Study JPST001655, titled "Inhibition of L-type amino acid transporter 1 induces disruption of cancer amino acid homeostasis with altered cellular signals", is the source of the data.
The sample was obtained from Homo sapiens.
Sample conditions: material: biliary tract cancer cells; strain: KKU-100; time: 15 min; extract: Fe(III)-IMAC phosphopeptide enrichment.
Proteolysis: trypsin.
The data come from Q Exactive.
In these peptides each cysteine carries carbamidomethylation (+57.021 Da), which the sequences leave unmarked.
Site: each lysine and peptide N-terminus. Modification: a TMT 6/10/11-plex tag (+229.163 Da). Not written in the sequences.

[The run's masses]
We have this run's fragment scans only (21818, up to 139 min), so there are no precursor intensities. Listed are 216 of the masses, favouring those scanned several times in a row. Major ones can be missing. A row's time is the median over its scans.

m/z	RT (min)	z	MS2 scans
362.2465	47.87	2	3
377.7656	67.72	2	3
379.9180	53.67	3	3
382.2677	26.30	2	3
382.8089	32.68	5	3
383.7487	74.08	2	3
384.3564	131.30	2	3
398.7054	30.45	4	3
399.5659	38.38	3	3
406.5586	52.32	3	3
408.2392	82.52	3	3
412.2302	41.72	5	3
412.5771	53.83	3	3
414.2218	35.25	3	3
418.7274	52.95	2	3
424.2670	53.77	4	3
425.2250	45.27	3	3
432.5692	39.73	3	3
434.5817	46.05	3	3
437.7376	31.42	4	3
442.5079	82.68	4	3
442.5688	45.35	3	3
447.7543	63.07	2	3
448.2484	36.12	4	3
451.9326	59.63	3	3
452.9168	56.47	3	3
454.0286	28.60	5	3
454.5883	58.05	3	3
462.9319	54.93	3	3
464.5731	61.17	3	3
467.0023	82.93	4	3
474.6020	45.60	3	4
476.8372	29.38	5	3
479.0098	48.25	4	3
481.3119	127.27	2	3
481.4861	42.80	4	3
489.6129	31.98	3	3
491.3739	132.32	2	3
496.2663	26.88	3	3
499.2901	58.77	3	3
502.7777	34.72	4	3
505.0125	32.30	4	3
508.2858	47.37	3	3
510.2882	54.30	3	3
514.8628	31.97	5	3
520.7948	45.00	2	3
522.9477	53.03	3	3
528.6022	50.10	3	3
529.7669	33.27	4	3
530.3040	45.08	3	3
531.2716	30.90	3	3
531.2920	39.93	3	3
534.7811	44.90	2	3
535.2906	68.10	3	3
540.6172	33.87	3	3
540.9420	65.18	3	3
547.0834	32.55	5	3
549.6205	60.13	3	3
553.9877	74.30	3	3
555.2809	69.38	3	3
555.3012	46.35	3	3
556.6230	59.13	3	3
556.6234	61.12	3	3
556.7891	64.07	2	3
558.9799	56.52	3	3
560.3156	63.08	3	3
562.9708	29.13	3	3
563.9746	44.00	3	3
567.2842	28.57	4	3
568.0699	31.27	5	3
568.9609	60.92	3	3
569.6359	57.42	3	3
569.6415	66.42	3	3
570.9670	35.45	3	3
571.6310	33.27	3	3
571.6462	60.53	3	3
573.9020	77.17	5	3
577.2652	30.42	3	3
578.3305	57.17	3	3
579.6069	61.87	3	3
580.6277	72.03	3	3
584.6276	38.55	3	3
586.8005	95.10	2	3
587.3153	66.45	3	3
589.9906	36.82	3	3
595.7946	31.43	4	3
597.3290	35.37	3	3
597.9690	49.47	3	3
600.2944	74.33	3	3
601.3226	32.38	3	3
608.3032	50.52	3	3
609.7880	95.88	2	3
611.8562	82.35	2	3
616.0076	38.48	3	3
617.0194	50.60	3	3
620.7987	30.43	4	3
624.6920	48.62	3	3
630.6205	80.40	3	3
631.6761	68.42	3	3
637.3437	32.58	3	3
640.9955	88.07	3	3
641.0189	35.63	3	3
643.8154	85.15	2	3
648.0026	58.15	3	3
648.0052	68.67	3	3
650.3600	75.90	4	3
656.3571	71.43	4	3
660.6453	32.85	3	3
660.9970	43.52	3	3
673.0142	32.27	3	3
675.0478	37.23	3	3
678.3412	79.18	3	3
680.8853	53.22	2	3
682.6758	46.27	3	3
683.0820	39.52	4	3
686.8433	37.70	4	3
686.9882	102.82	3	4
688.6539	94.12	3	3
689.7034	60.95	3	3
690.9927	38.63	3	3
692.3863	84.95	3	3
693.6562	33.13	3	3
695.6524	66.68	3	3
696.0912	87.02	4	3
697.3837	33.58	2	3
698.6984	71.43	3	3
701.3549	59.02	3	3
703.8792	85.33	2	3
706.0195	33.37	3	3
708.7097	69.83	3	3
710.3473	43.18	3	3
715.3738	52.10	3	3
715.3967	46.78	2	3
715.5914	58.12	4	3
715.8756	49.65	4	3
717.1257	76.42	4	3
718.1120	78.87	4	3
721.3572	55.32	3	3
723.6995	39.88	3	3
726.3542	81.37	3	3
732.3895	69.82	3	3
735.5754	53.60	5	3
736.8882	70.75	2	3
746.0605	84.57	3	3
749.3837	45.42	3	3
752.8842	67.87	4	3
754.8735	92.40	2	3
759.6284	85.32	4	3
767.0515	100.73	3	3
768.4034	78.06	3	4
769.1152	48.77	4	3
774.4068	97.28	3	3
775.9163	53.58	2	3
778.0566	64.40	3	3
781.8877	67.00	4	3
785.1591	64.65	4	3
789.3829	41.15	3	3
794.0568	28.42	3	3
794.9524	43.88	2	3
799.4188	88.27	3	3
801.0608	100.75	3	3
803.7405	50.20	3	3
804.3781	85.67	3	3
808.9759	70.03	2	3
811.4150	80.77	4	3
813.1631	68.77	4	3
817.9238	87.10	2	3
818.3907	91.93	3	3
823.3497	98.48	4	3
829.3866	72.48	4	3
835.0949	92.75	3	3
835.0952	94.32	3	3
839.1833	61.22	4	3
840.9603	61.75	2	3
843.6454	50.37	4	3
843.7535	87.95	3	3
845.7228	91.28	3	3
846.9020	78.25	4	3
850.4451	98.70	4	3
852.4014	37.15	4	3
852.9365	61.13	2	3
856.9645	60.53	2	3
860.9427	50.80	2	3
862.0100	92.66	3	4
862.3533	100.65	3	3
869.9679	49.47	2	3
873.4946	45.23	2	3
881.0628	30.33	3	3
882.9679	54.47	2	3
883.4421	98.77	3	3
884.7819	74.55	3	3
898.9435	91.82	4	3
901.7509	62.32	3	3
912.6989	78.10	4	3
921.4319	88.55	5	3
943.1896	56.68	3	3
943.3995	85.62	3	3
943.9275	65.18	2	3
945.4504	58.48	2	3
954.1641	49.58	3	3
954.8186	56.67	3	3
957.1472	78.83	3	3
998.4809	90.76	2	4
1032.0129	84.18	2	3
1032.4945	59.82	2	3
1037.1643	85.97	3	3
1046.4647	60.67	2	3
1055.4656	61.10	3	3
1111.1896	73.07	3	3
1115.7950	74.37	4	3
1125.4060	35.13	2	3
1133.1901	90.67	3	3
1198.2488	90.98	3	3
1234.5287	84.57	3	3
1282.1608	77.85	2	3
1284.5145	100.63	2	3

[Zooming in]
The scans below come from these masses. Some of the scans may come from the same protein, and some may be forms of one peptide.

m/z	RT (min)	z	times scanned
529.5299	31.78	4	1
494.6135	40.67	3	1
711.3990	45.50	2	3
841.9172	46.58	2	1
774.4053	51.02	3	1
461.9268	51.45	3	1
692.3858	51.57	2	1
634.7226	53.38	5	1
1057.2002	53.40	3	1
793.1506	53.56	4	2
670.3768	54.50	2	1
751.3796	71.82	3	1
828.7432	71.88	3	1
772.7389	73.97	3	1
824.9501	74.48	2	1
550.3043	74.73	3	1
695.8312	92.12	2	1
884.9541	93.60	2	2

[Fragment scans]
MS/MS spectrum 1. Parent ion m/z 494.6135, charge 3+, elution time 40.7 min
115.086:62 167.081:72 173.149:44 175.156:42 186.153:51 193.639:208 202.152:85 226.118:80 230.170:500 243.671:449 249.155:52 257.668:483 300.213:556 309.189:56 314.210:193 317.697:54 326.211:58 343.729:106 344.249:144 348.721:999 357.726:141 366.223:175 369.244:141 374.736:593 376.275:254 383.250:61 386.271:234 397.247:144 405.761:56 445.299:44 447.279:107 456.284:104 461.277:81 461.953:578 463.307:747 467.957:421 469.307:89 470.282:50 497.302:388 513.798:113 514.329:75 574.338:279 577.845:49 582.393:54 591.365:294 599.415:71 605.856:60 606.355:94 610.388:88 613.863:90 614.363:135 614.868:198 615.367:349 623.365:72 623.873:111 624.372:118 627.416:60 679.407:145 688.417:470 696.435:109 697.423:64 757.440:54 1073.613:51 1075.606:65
Proposed sequence: RQLS[+79.9663]PQSK
ID confidence: secure
Protein: Zinc finger CCCH domain-containing protein 18 (ZC3H18, Q86VM9)
Peak assignments:
b1^2: 193.639
internal PQ: 226.118
tag ion: 230.170
b2-17^2: 249.155
b2^2: 257.668
b3^2: 314.210
b4-98^2: 348.721
y1: 376.275
b1: 386.271
b5-98^2: 397.247
y2-18: 445.299
b6-98^2: 461.277
precursor-98^3: 461.953
y2: 463.307
b2-17: 497.302
b2: 514.329
y3-17: 574.338
y3: 591.365
a3: 599.415
b3-17: 610.388
b3: 627.416
y4: 688.417
b4-98: 696.435
y5-98: 757.440

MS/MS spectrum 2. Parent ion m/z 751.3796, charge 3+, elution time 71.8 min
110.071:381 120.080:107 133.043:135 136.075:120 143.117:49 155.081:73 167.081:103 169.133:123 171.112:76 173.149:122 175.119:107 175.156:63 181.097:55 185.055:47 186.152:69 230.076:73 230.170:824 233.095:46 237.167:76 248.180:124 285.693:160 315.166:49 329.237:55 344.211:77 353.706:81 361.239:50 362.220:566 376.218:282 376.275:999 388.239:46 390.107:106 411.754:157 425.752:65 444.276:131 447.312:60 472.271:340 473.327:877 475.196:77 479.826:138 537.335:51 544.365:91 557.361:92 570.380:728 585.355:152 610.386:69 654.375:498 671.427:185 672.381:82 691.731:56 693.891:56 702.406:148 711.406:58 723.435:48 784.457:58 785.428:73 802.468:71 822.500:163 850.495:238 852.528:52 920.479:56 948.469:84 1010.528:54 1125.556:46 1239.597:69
Proposed sequence: GGQLS[+79.9663]PVCN[+0.9840]GGIMTPPK
ID confidence: probable
Protein: G1/S-specific cyclin-E2 (CCNE2, O96020)
Peak assignments:
imm. C(cam): 133.043
internal GI-28: 143.117
internal GI: 171.112
internal N[+0.9840]GG: 230.076
tag ion: 230.170
internal MT: 233.095
y2^2: 237.167
y3^2: 285.693
b2: 344.211
y1: 376.275
internal CN[+0.9840]GG: 390.107
a3: 444.276
b3: 472.271
y2: 473.327
a4: 557.361
y3: 570.380
b4: 585.355
b5-98: 654.375
y4: 671.427
y5-18: 784.457
y5: 802.468
b7-98: 850.495
a7: 920.479
b7: 948.469
b8-98: 1010.528
b9-98: 1125.556
b11-98: 1239.597

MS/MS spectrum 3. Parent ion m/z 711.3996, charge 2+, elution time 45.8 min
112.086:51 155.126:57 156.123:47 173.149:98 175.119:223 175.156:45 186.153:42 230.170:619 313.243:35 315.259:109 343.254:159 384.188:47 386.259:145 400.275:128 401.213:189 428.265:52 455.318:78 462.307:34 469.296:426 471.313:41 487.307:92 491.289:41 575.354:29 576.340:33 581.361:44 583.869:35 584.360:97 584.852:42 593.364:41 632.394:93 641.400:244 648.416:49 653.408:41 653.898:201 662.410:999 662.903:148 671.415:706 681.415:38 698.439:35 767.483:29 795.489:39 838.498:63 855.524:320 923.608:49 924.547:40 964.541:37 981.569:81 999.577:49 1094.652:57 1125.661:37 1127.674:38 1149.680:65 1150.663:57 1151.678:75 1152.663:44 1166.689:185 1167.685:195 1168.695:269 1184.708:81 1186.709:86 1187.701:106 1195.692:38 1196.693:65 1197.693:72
Proposed sequence: LGS[+79.9663]PKPER
ID confidence: secure
Protein: Zinc finger CCCH domain-containing protein 18 (ZC3H18, Q86VM9)
Peak assignments:
imm. R-17: 112.086
y1: 175.119
tag ion: 230.170
a1: 315.259
b1: 343.254
y3-17: 384.188
b2: 400.275
y3: 401.213
y5^2: 428.265
b5-98^2: 462.307
b3-98: 469.296
y7-98^2: 491.289
b7-98^2: 575.354
internal KPE: 584.360
precursor-98^2: 662.410
internal PKPE: 681.415
y5-17: 838.498
y5: 855.524
b5-98: 923.608
y6-98: 924.547
y7-98: 981.569

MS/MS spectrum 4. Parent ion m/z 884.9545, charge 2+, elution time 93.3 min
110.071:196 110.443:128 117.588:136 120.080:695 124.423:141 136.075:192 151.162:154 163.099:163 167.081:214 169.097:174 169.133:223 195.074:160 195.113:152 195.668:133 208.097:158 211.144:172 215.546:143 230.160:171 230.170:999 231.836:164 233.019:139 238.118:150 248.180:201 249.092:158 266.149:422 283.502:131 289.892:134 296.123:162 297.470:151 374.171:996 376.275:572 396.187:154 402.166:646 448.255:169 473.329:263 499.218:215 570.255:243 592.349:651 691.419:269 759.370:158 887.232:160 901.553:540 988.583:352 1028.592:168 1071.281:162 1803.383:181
Proposed sequence: no confident match

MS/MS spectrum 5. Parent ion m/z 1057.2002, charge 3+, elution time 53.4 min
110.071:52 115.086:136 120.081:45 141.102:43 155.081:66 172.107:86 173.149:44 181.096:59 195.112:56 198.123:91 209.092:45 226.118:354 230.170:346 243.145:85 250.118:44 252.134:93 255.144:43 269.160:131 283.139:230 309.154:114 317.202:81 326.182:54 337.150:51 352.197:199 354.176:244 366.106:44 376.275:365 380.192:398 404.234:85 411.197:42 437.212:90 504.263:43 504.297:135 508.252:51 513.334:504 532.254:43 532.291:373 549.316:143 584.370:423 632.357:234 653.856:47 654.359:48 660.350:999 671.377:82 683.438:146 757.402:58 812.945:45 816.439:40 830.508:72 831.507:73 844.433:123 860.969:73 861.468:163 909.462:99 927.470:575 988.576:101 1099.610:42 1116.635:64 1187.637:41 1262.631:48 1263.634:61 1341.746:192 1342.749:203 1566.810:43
Proposed sequence: SSQQPST[+79.9663]PQQAPPGQPQQGTFVAHK
ID confidence: secure
Protein: Zinc finger CCCH domain-containing protein 18 (ZC3H18, Q86VM9)
Peak assignments:
imm. H: 110.071
imm. F: 120.081
internal PG: 155.081
internal PP: 195.112
internal QP-28: 198.123
internal QP: 226.118
tag ion: 230.170
internal PPG: 252.134
internal PGQ: 283.139
b1: 317.202
internal QQP: 354.176
internal PST[+79.9663]: 366.106
y1: 376.275
internal PPGQ: 380.192
b2: 404.234
internal GQPQ: 411.197
a3: 504.297
internal PGQPQ: 508.252
y2: 513.334
b3: 532.291
y3: 584.370
a4: 632.357
b4: 660.350
y10^2: 671.377
y4: 683.438
b5: 757.402
a6: 816.439
y5: 830.508
y5+i: 831.507
b6: 844.433
y14^2: 860.969
b7-98: 927.470
y7: 988.576
y8-17: 1099.610
y8: 1116.635
y10: 1341.746
y10+i: 1342.749

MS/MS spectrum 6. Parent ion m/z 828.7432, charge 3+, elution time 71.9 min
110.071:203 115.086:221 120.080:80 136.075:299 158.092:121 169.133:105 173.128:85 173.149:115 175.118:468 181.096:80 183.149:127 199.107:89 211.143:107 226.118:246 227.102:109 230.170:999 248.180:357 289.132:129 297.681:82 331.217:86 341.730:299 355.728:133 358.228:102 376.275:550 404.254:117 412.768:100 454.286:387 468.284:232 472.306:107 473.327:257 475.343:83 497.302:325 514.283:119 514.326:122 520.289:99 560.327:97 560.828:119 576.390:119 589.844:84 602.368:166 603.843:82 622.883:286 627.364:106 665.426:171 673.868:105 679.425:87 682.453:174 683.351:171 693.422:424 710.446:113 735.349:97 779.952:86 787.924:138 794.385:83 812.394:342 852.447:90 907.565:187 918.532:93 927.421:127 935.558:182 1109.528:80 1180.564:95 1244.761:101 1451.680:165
Proposed sequence: QRPVPQPSSAS[+79.9663]LDEYTLMR
ID confidence: secure
Protein: Insulin receptor substrate 2 (IRS2, Q9Y4H2)
Peak assignments:
imm. Y: 136.075
y1-17: 158.092
y1: 175.118
internal PQ: 226.118
tag ion: 230.170
y2-17: 289.132
b3-17^2: 297.681
b4^2: 355.728
b1: 358.228
b5^2: 404.254
b6^2: 468.284
b2-17: 497.302
b2: 514.326
y4: 520.289
b8^2: 560.327
b8^2+i: 560.828
b9^2: 603.843
b11-98^2: 673.868
a4: 682.453
y5: 683.351
b4-17: 693.422
b4: 710.446
b13-98^2: 787.924
y6-18: 794.385
y6: 812.394
b14-98^2: 852.447
a6: 907.565
b6-17: 918.532
y7: 927.421
b6: 935.558
y9-98: 1109.528
y10-98: 1180.564
y13-98: 1451.680

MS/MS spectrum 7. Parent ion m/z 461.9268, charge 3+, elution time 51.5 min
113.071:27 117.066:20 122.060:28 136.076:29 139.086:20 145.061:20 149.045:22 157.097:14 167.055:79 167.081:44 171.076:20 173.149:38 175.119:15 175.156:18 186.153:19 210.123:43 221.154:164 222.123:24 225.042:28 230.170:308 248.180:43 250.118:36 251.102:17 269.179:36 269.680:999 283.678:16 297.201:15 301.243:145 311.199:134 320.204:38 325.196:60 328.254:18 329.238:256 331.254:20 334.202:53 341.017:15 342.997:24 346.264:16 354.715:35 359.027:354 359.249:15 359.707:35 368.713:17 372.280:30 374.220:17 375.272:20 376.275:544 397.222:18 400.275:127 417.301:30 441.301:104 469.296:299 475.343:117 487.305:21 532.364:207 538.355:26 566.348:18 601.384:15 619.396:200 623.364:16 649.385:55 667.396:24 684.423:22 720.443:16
Proposed sequence: VAS[+79.9663]PTSGVK
ID confidence: secure
Protein: Insulin receptor substrate 2 (IRS2, Q9Y4H2)
Peak assignments:
tag ion: 230.170
a1: 301.243
b1: 329.238
y1-17: 359.249
a2: 372.280
y1: 376.275
b2: 400.275
b3-98: 469.296
y2: 475.343
y3: 532.364
b4-98: 566.348
y4-18: 601.384
y4: 619.396
b5-98: 667.396
y5: 720.443

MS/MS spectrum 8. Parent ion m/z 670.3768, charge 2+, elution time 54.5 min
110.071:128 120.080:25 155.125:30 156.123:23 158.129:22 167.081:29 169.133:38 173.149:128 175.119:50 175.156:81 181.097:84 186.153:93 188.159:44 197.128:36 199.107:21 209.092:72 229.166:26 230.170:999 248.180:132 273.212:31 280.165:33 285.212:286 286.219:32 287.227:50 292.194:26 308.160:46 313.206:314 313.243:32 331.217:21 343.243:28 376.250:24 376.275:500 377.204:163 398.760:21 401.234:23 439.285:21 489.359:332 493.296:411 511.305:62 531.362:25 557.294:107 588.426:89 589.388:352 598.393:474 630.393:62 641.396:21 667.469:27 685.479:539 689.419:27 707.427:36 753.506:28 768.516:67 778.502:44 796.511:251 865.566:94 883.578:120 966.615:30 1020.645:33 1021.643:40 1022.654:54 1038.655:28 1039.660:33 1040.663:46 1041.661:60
Proposed sequence: M[+15.9949]PT[+79.9663]PVIK
ID confidence: secure
Protein: Fumarate hydratase, mitochondrial (FH, P07954)
Peak assignments:
tag ion: 230.170
y4^2: 343.243
y1: 376.275
b1: 377.204
y2: 489.359
b3-98: 557.294
y3: 588.426
y4-18: 667.469
y4: 685.479
y5-98: 768.516
y6-98: 865.566

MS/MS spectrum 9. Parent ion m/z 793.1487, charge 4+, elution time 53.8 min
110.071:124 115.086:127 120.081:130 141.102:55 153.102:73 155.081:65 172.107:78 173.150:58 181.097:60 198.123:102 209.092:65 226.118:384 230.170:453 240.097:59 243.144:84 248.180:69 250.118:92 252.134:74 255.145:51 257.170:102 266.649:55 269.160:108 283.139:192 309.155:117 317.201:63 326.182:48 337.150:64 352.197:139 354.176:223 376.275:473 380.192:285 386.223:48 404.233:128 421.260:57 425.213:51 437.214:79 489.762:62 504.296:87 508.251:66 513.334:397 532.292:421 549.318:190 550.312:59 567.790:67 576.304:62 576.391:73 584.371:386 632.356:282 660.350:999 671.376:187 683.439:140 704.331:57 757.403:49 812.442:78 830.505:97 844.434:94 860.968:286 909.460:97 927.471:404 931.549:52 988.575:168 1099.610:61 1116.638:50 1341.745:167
The same neutral mass as scan 5, at another charge and at about the same time. The peaks in common include scan 5's y3, y4, y5, y7, y8, y10, y10^2 and y14^2.
Proposed sequence: SSQQPST[+79.9663]PQQAPPGQPQQGTFVAHK
ID confidence: probable
Protein: Zinc finger CCCH domain-containing protein 18 (ZC3H18, Q86VM9)
Peak assignments:
imm. H: 110.071
imm. F: 120.081
internal PG: 155.081
internal QP-28: 198.123
internal QP: 226.118
tag ion: 230.170
internal PPG: 252.134
y2^2: 257.170
internal PGQ: 283.139
b1: 317.201
internal QQP: 354.176
y1: 376.275
internal PPGQ: 380.192
b2-18: 386.223
b2: 404.233
internal PQQA: 425.213
a3: 504.296
internal PGQPQ: 508.251
y2: 513.334
b3: 532.292
y8-17^2: 550.312
y3: 584.371
a4: 632.356
b4: 660.350
y10^2: 671.376
y4: 683.439
b5: 757.403
y13^2: 812.442
y5: 830.505
b6: 844.434
y14^2: 860.968
b7-98: 927.471
y6: 931.549
y7: 988.575
y8-17: 1099.610
y8: 1116.638
y10: 1341.745

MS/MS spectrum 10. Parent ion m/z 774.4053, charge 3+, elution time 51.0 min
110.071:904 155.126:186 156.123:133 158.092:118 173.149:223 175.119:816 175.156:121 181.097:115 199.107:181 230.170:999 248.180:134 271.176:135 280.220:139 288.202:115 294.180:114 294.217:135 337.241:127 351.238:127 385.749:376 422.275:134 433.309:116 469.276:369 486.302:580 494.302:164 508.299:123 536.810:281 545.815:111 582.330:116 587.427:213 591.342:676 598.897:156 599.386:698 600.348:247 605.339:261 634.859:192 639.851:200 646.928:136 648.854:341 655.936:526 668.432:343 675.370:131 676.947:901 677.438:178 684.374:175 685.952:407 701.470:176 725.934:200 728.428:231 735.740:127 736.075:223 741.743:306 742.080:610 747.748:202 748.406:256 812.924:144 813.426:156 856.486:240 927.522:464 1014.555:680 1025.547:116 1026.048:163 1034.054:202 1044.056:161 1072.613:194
Proposed sequence: KNS[+79.9663]TGSGHSAQELPTIR
ID confidence: probable
Close rivals: KNSTGS[+79.9663]GHSAQELPTIR - outside chance
Protein: Unconventional prefoldin RPB5 interactor 1 (URI1, O94763)
Peak assignments (best match):
imm. H: 110.071
y1-17: 158.092
y1: 175.119
internal PT-18: 181.097
internal PT: 199.107
tag ion: 230.170
y2-17: 271.176
y2: 288.202
b1^2: 294.217
b2^2: 351.238
b3-98^2: 385.749
y4-17: 469.276
y4: 486.302
b6-98^2: 508.299
b7-98^2: 536.810
b1: 587.427
y5: 599.386
b8-98^2: 605.339
b9-98^2: 648.854
b10-98^2: 684.374
b2: 701.470
y6: 728.428
precursor-98^3: 741.743
precursor-98^3+i: 742.080
b11-98^2: 748.406
b12-98^2: 812.924
b12-98^2+i: 813.426
y7: 856.486
y8: 927.522
y9: 1014.555
b7-98: 1072.613

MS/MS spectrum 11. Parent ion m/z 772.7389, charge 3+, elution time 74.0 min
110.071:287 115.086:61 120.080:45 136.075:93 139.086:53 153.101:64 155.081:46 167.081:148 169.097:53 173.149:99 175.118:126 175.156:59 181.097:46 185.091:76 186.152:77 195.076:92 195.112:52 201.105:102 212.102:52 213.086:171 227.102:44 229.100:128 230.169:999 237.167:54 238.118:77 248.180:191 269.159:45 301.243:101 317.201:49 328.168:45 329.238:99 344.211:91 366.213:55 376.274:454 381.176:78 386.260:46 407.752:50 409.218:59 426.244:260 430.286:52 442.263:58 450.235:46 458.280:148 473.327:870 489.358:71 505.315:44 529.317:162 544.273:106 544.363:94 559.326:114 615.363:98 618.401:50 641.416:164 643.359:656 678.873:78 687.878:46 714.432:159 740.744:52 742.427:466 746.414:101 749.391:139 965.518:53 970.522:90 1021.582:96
Proposed sequence: VEANVPMVQPDVS[+79.9663]PAPK
ID confidence: secure
Protein: Isoform 2 of NHS-like protein 1 (NHSL1, Q5SYE7-2) (or a close relative)
Peak assignments:
internal PA: 169.097
internal PD-28: 185.091
internal PM-28: 201.105
internal PD: 213.086
internal PM: 229.100
tag ion: 230.169
y2^2: 237.167
a1: 301.243
internal VPM: 328.168
b1: 329.238
y1: 376.274
a2: 430.286
b2: 458.280
y2: 473.327
b3: 529.317
y3: 544.363
a4: 615.363
y4: 641.416
b4: 643.359
a5: 714.432
b5: 742.427
b7: 970.522
y8-98: 1021.582

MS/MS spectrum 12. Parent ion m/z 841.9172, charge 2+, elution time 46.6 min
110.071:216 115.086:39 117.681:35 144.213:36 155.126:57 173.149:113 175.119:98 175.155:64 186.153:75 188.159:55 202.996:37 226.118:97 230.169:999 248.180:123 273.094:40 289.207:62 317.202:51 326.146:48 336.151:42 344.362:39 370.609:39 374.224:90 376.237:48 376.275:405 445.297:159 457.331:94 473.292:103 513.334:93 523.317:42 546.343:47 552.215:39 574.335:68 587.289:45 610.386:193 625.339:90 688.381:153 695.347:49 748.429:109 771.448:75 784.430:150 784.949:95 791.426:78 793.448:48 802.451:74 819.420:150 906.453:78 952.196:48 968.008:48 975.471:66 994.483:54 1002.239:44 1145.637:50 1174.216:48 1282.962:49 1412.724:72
Proposed sequence: SGVTNMSS[+79.9663]PHK
ID confidence: secure
Protein: TBC1 domain family member 13 (TBC1D13, Q9NVG8)
Peak assignments:
imm. H: 110.071
tag ion: 230.169
a1: 289.207
b1: 317.202
b2: 374.224
y1: 376.275
a3: 445.297
b3: 473.292
y2: 513.334
a4: 546.343
b4: 574.335
y3: 610.386
b5: 688.381
a6: 791.426
b6: 819.420
b7: 906.453
b8-98: 975.471

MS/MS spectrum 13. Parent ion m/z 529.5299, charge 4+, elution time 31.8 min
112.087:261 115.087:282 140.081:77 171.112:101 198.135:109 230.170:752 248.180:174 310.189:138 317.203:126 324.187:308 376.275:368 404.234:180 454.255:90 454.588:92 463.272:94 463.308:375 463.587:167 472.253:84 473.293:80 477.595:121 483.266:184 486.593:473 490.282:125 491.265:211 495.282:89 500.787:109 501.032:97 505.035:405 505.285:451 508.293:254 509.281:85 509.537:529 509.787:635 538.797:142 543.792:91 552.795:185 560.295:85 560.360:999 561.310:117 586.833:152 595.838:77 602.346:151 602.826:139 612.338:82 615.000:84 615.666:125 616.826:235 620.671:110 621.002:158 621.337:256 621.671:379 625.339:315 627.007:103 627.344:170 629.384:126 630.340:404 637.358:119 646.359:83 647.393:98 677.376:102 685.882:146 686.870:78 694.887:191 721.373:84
Proposed sequence: SSSRPTTASQRS[+79.9663]PSK
ID confidence: probable
Close rivals: SSSRPTTAS[+79.9663]QRSPSK - outside chance
Protein: Zinc finger SWIM domain-containing protein 8 (ZSWIM8, A7E2V4)
Peak assignments (best match):
imm. R-17: 112.087
tag ion: 230.170
b1: 317.203
b4^2: 324.187
y1: 376.275
b2: 404.234
a3: 463.272
y2: 463.308
b11^3: 463.587
b3: 491.265
y7-98^2: 500.787
precursor-98^4: 505.035
precursor-98^4+i: 505.285
b8^2: 509.281
b9-18^2: 543.792
b9^2: 552.795
y3: 560.360
y9-98^2: 586.833
b10^2: 616.826
y4-98: 629.384
b4-17: 630.340
y10-98^2: 637.358

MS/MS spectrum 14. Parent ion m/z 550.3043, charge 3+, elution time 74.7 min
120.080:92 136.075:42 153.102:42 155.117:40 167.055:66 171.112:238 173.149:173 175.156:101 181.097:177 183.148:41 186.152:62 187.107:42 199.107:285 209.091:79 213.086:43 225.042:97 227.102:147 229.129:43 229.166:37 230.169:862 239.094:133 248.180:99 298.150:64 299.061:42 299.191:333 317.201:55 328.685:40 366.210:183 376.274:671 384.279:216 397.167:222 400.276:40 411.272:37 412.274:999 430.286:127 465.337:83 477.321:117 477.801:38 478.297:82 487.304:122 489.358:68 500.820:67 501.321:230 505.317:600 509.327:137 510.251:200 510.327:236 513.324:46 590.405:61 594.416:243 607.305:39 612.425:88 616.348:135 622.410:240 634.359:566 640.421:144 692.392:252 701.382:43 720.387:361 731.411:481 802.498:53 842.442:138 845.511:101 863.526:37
Proposed sequence: S[+79.9663]LPLPTPEEK
ID confidence: secure
Protein: Isoform 2 of NHS-like protein 1 (NHSL1, Q5SYE7-2) (or a close relative)
Peak assignments:
internal PT-28: 171.112
internal PT-18: 181.097
internal PT: 199.107
internal PE-18: 209.091
internal PE: 227.102
tag ion: 230.169
y4^2: 366.210
y1: 376.274
b1: 397.167
b2-98: 412.274
y2-18: 487.304
y2: 505.317
b3-98: 509.327
b2: 510.251
b3: 607.305
y3-18: 616.348
b4-98: 622.410
y3: 634.359
a4: 692.392
b4: 720.387
y4: 731.411

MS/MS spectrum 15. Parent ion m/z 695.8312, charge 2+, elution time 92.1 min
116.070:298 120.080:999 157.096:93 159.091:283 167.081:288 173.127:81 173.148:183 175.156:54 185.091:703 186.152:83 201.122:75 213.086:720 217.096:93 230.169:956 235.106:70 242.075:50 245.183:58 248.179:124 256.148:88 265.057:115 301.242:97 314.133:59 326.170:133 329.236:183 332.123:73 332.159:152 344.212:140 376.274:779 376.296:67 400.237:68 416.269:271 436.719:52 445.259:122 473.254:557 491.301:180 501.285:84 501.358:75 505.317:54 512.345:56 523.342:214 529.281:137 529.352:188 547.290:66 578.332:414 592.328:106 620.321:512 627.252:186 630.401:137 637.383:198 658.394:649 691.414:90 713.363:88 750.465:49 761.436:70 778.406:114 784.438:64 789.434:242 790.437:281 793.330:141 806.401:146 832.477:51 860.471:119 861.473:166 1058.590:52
Proposed sequence: VSLEMATFS[+79.9663]P
ID confidence: secure
Protein: Zinc finger SWIM domain-containing protein 8 (ZSWIM8, A7E2V4)
Peak assignments:
y1: 116.070
imm. F: 120.080
y2-98: 185.091
tag ion: 230.169
y2-18: 265.057
a1: 301.242
b1: 329.236
y3-98: 332.159
b2: 416.269
a3: 501.358
b3: 529.352
a4: 630.401
b4: 658.394
a5: 761.436
b5: 789.434
a6: 832.477
b6: 860.471

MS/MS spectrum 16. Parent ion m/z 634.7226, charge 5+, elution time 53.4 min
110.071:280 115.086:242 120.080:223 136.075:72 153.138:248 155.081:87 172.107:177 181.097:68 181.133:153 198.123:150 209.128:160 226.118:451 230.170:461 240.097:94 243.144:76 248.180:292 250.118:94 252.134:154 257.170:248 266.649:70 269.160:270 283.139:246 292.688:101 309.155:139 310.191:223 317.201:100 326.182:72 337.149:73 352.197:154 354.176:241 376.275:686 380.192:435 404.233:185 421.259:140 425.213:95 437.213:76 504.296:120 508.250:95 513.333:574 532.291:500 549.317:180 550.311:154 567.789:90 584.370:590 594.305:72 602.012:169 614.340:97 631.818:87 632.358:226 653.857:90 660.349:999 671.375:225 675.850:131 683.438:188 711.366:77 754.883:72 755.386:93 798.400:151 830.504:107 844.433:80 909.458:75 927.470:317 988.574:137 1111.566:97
Same neutral mass as scan 5, at another charge and at about the same time. The peaks in common include that scan's b6, y1, y2, y3, y4, y5, y7 and y10^2.
Proposed sequence: SSQQPST[+79.9663]PQQAPPGQPQQGTFVAHK
ID confidence: secure
Protein: Zinc finger CCCH domain-containing protein 18 (ZC3H18, Q86VM9)
Peak assignments:
imm. H: 110.071
imm. F: 120.080
internal PG: 155.081
internal QP-28: 198.123
internal QP: 226.118
tag ion: 230.170
internal PPG: 252.134
y2^2: 257.170
internal PGQ: 283.139
y3^2: 292.688
b1: 317.201
internal QQP: 354.176
y1: 376.275
internal PPGQ: 380.192
b2: 404.233
internal PQQA: 425.213
a3: 504.296
internal PGQPQ: 508.250
y2: 513.333
b3: 532.291
y8-17^2: 550.311
y3: 584.370
y9-17^2: 614.340
a4: 632.358
b4: 660.349
y10^2: 671.375
y4: 683.438
y5: 830.504
b6: 844.433
b7-98: 927.470
y7: 988.574

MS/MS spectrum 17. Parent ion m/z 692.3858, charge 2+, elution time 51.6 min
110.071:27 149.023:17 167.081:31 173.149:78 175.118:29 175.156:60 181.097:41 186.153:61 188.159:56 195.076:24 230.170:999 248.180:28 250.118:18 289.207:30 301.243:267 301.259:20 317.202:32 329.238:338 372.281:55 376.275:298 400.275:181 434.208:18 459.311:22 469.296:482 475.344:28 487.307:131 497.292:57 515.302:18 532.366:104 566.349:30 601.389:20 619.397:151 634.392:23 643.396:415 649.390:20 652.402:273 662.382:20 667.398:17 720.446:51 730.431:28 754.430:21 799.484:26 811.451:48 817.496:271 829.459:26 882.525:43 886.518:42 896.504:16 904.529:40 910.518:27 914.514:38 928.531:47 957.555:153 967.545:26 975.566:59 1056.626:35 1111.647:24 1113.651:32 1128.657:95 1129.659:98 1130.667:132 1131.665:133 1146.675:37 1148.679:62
The same neutral mass as scan 7, in a different charge state and at about the same time. Recurring here: scan 7's b1, b2, y1, y2, y3, y4 and y5.
Proposed sequence: VAS[+79.9663]PTSGVK
ID confidence: secure
Protein: Insulin receptor substrate 2 (IRS2, Q9Y4H2)
Peak assignments:
tag ion: 230.170
a1: 301.243
b1: 329.238
a2: 372.281
y1: 376.275
b2: 400.275
b3-98: 469.296
y2: 475.344
y3: 532.366
b4-98: 566.349
y4-18: 601.389
y4: 619.397
precursor-98^2: 643.396
b5-98: 667.398
y5: 720.446
b6-98: 754.430
y6-18: 799.484
b7-98: 811.451
y6: 817.496
y7-98: 886.518
b8-98: 910.518
y8-98: 957.555

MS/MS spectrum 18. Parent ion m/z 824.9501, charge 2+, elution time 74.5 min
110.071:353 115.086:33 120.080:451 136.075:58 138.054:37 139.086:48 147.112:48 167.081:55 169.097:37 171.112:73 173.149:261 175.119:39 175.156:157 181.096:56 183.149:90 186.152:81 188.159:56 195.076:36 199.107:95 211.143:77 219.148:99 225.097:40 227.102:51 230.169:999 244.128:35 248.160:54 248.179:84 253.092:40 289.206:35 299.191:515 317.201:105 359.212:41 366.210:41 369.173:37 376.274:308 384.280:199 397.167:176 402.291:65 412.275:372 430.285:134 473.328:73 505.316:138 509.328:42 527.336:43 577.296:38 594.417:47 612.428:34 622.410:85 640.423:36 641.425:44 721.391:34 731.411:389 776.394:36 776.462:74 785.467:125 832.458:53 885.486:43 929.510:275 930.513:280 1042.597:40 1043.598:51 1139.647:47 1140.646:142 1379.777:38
Same neutral mass as scan 14, in a different charge state and at about the same time. The peaks in common include that scan's b1, y1, y2 and y4.
Proposed sequence: S[+79.9663]LPLPTPEEK
ID confidence: secure
Protein: Isoform 2 of NHS-like protein 1 (NHSL1, Q5SYE7-2) (or a close relative)
Peak assignments:
tag ion: 230.169
a1: 369.173
y1: 376.274
b1: 397.167
b2-98: 412.275
y2: 505.316
b3-98: 509.328
b4-98: 622.410
y4: 731.411
y5: 832.458
y6: 929.510
y6+i: 930.513
y7: 1042.597
y7+i: 1043.598
y8: 1139.647

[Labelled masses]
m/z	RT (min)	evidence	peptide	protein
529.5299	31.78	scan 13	SSSRPTTASQRS[+79.9663]PSK (site uncertain)	ZSWIM8
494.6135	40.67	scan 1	RQLS[+79.9663]PQSK	ZC3H18
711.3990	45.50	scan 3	LGS[+79.9663]PKPER	ZC3H18
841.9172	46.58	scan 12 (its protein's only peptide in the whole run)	SGVTNMSS[+79.9663]PHK	TBC1D13 (rests on one peptide)
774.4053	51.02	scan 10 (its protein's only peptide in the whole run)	KNS[+79.9663]TGSGHSAQELPTIR (site uncertain)	URI1 (rests on one peptide)
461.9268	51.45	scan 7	VAS[+79.9663]PTSGVK	IRS2
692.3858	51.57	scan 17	VAS[+79.9663]PTSGVK	IRS2
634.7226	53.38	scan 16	SSQQPST[+79.9663]PQQAPPGQPQQGTFVAHK	ZC3H18
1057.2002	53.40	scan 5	SSQQPST[+79.9663]PQQAPPGQPQQGTFVAHK	ZC3H18
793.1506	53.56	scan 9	SSQQPST[+79.9663]PQQAPPGQPQQGTFVAHK	ZC3H18
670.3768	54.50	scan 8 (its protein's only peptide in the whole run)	M[+15.9949]PT[+79.9663]PVIK	FH (rests on one peptide)
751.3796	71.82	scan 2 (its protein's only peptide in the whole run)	GGQLS[+79.9663]PVCN[+0.9840]GGIMTPPK	CCNE2 (rests on one peptide)
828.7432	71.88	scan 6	QRPVPQPSSAS[+79.9663]LDEYTLMR	IRS2
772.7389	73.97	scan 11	VEANVPMVQPDVS[+79.9663]PAPK	NHSL1 (or a close relative)
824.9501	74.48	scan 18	S[+79.9663]LPLPTPEEK	NHSL1 (or a close relative)
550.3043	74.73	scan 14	S[+79.9663]LPLPTPEEK	NHSL1 (or a close relative)
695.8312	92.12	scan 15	VSLEMATFS[+79.9663]P	ZSWIM8
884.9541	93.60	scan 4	unassigned	-

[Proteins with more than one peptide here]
- Scans 1, 3, 5, 9 and 16: 3 peptides of Zinc finger CCCH domain-containing protein 18 (ZC3H18, Q86VM9). These scans cover residues 790-814, 866-873 and 890-897 of its 953 residues.
- Scans 6, 7 and 17: 2 peptides of Insulin receptor substrate 2 (IRS2, Q9Y4H2). These scans cover residues 584-602 and 1098-1106 of its 1338 residues.
- Scans 11, 14 and 18: 2 peptides of Isoform 2 of NHS-like protein 1 (NHSL1, Q5SYE7-2). These scans cover residues 150-159 and 1276-1292 of its 1606 residues. Each could also come from a close relative.
- Scans 13 and 15: 2 peptides of Zinc finger SWIM domain-containing protein 8 (ZSWIM8, A7E2V4). These scans cover residues 1029-1043 and 1828-1837 of its 1837 residues.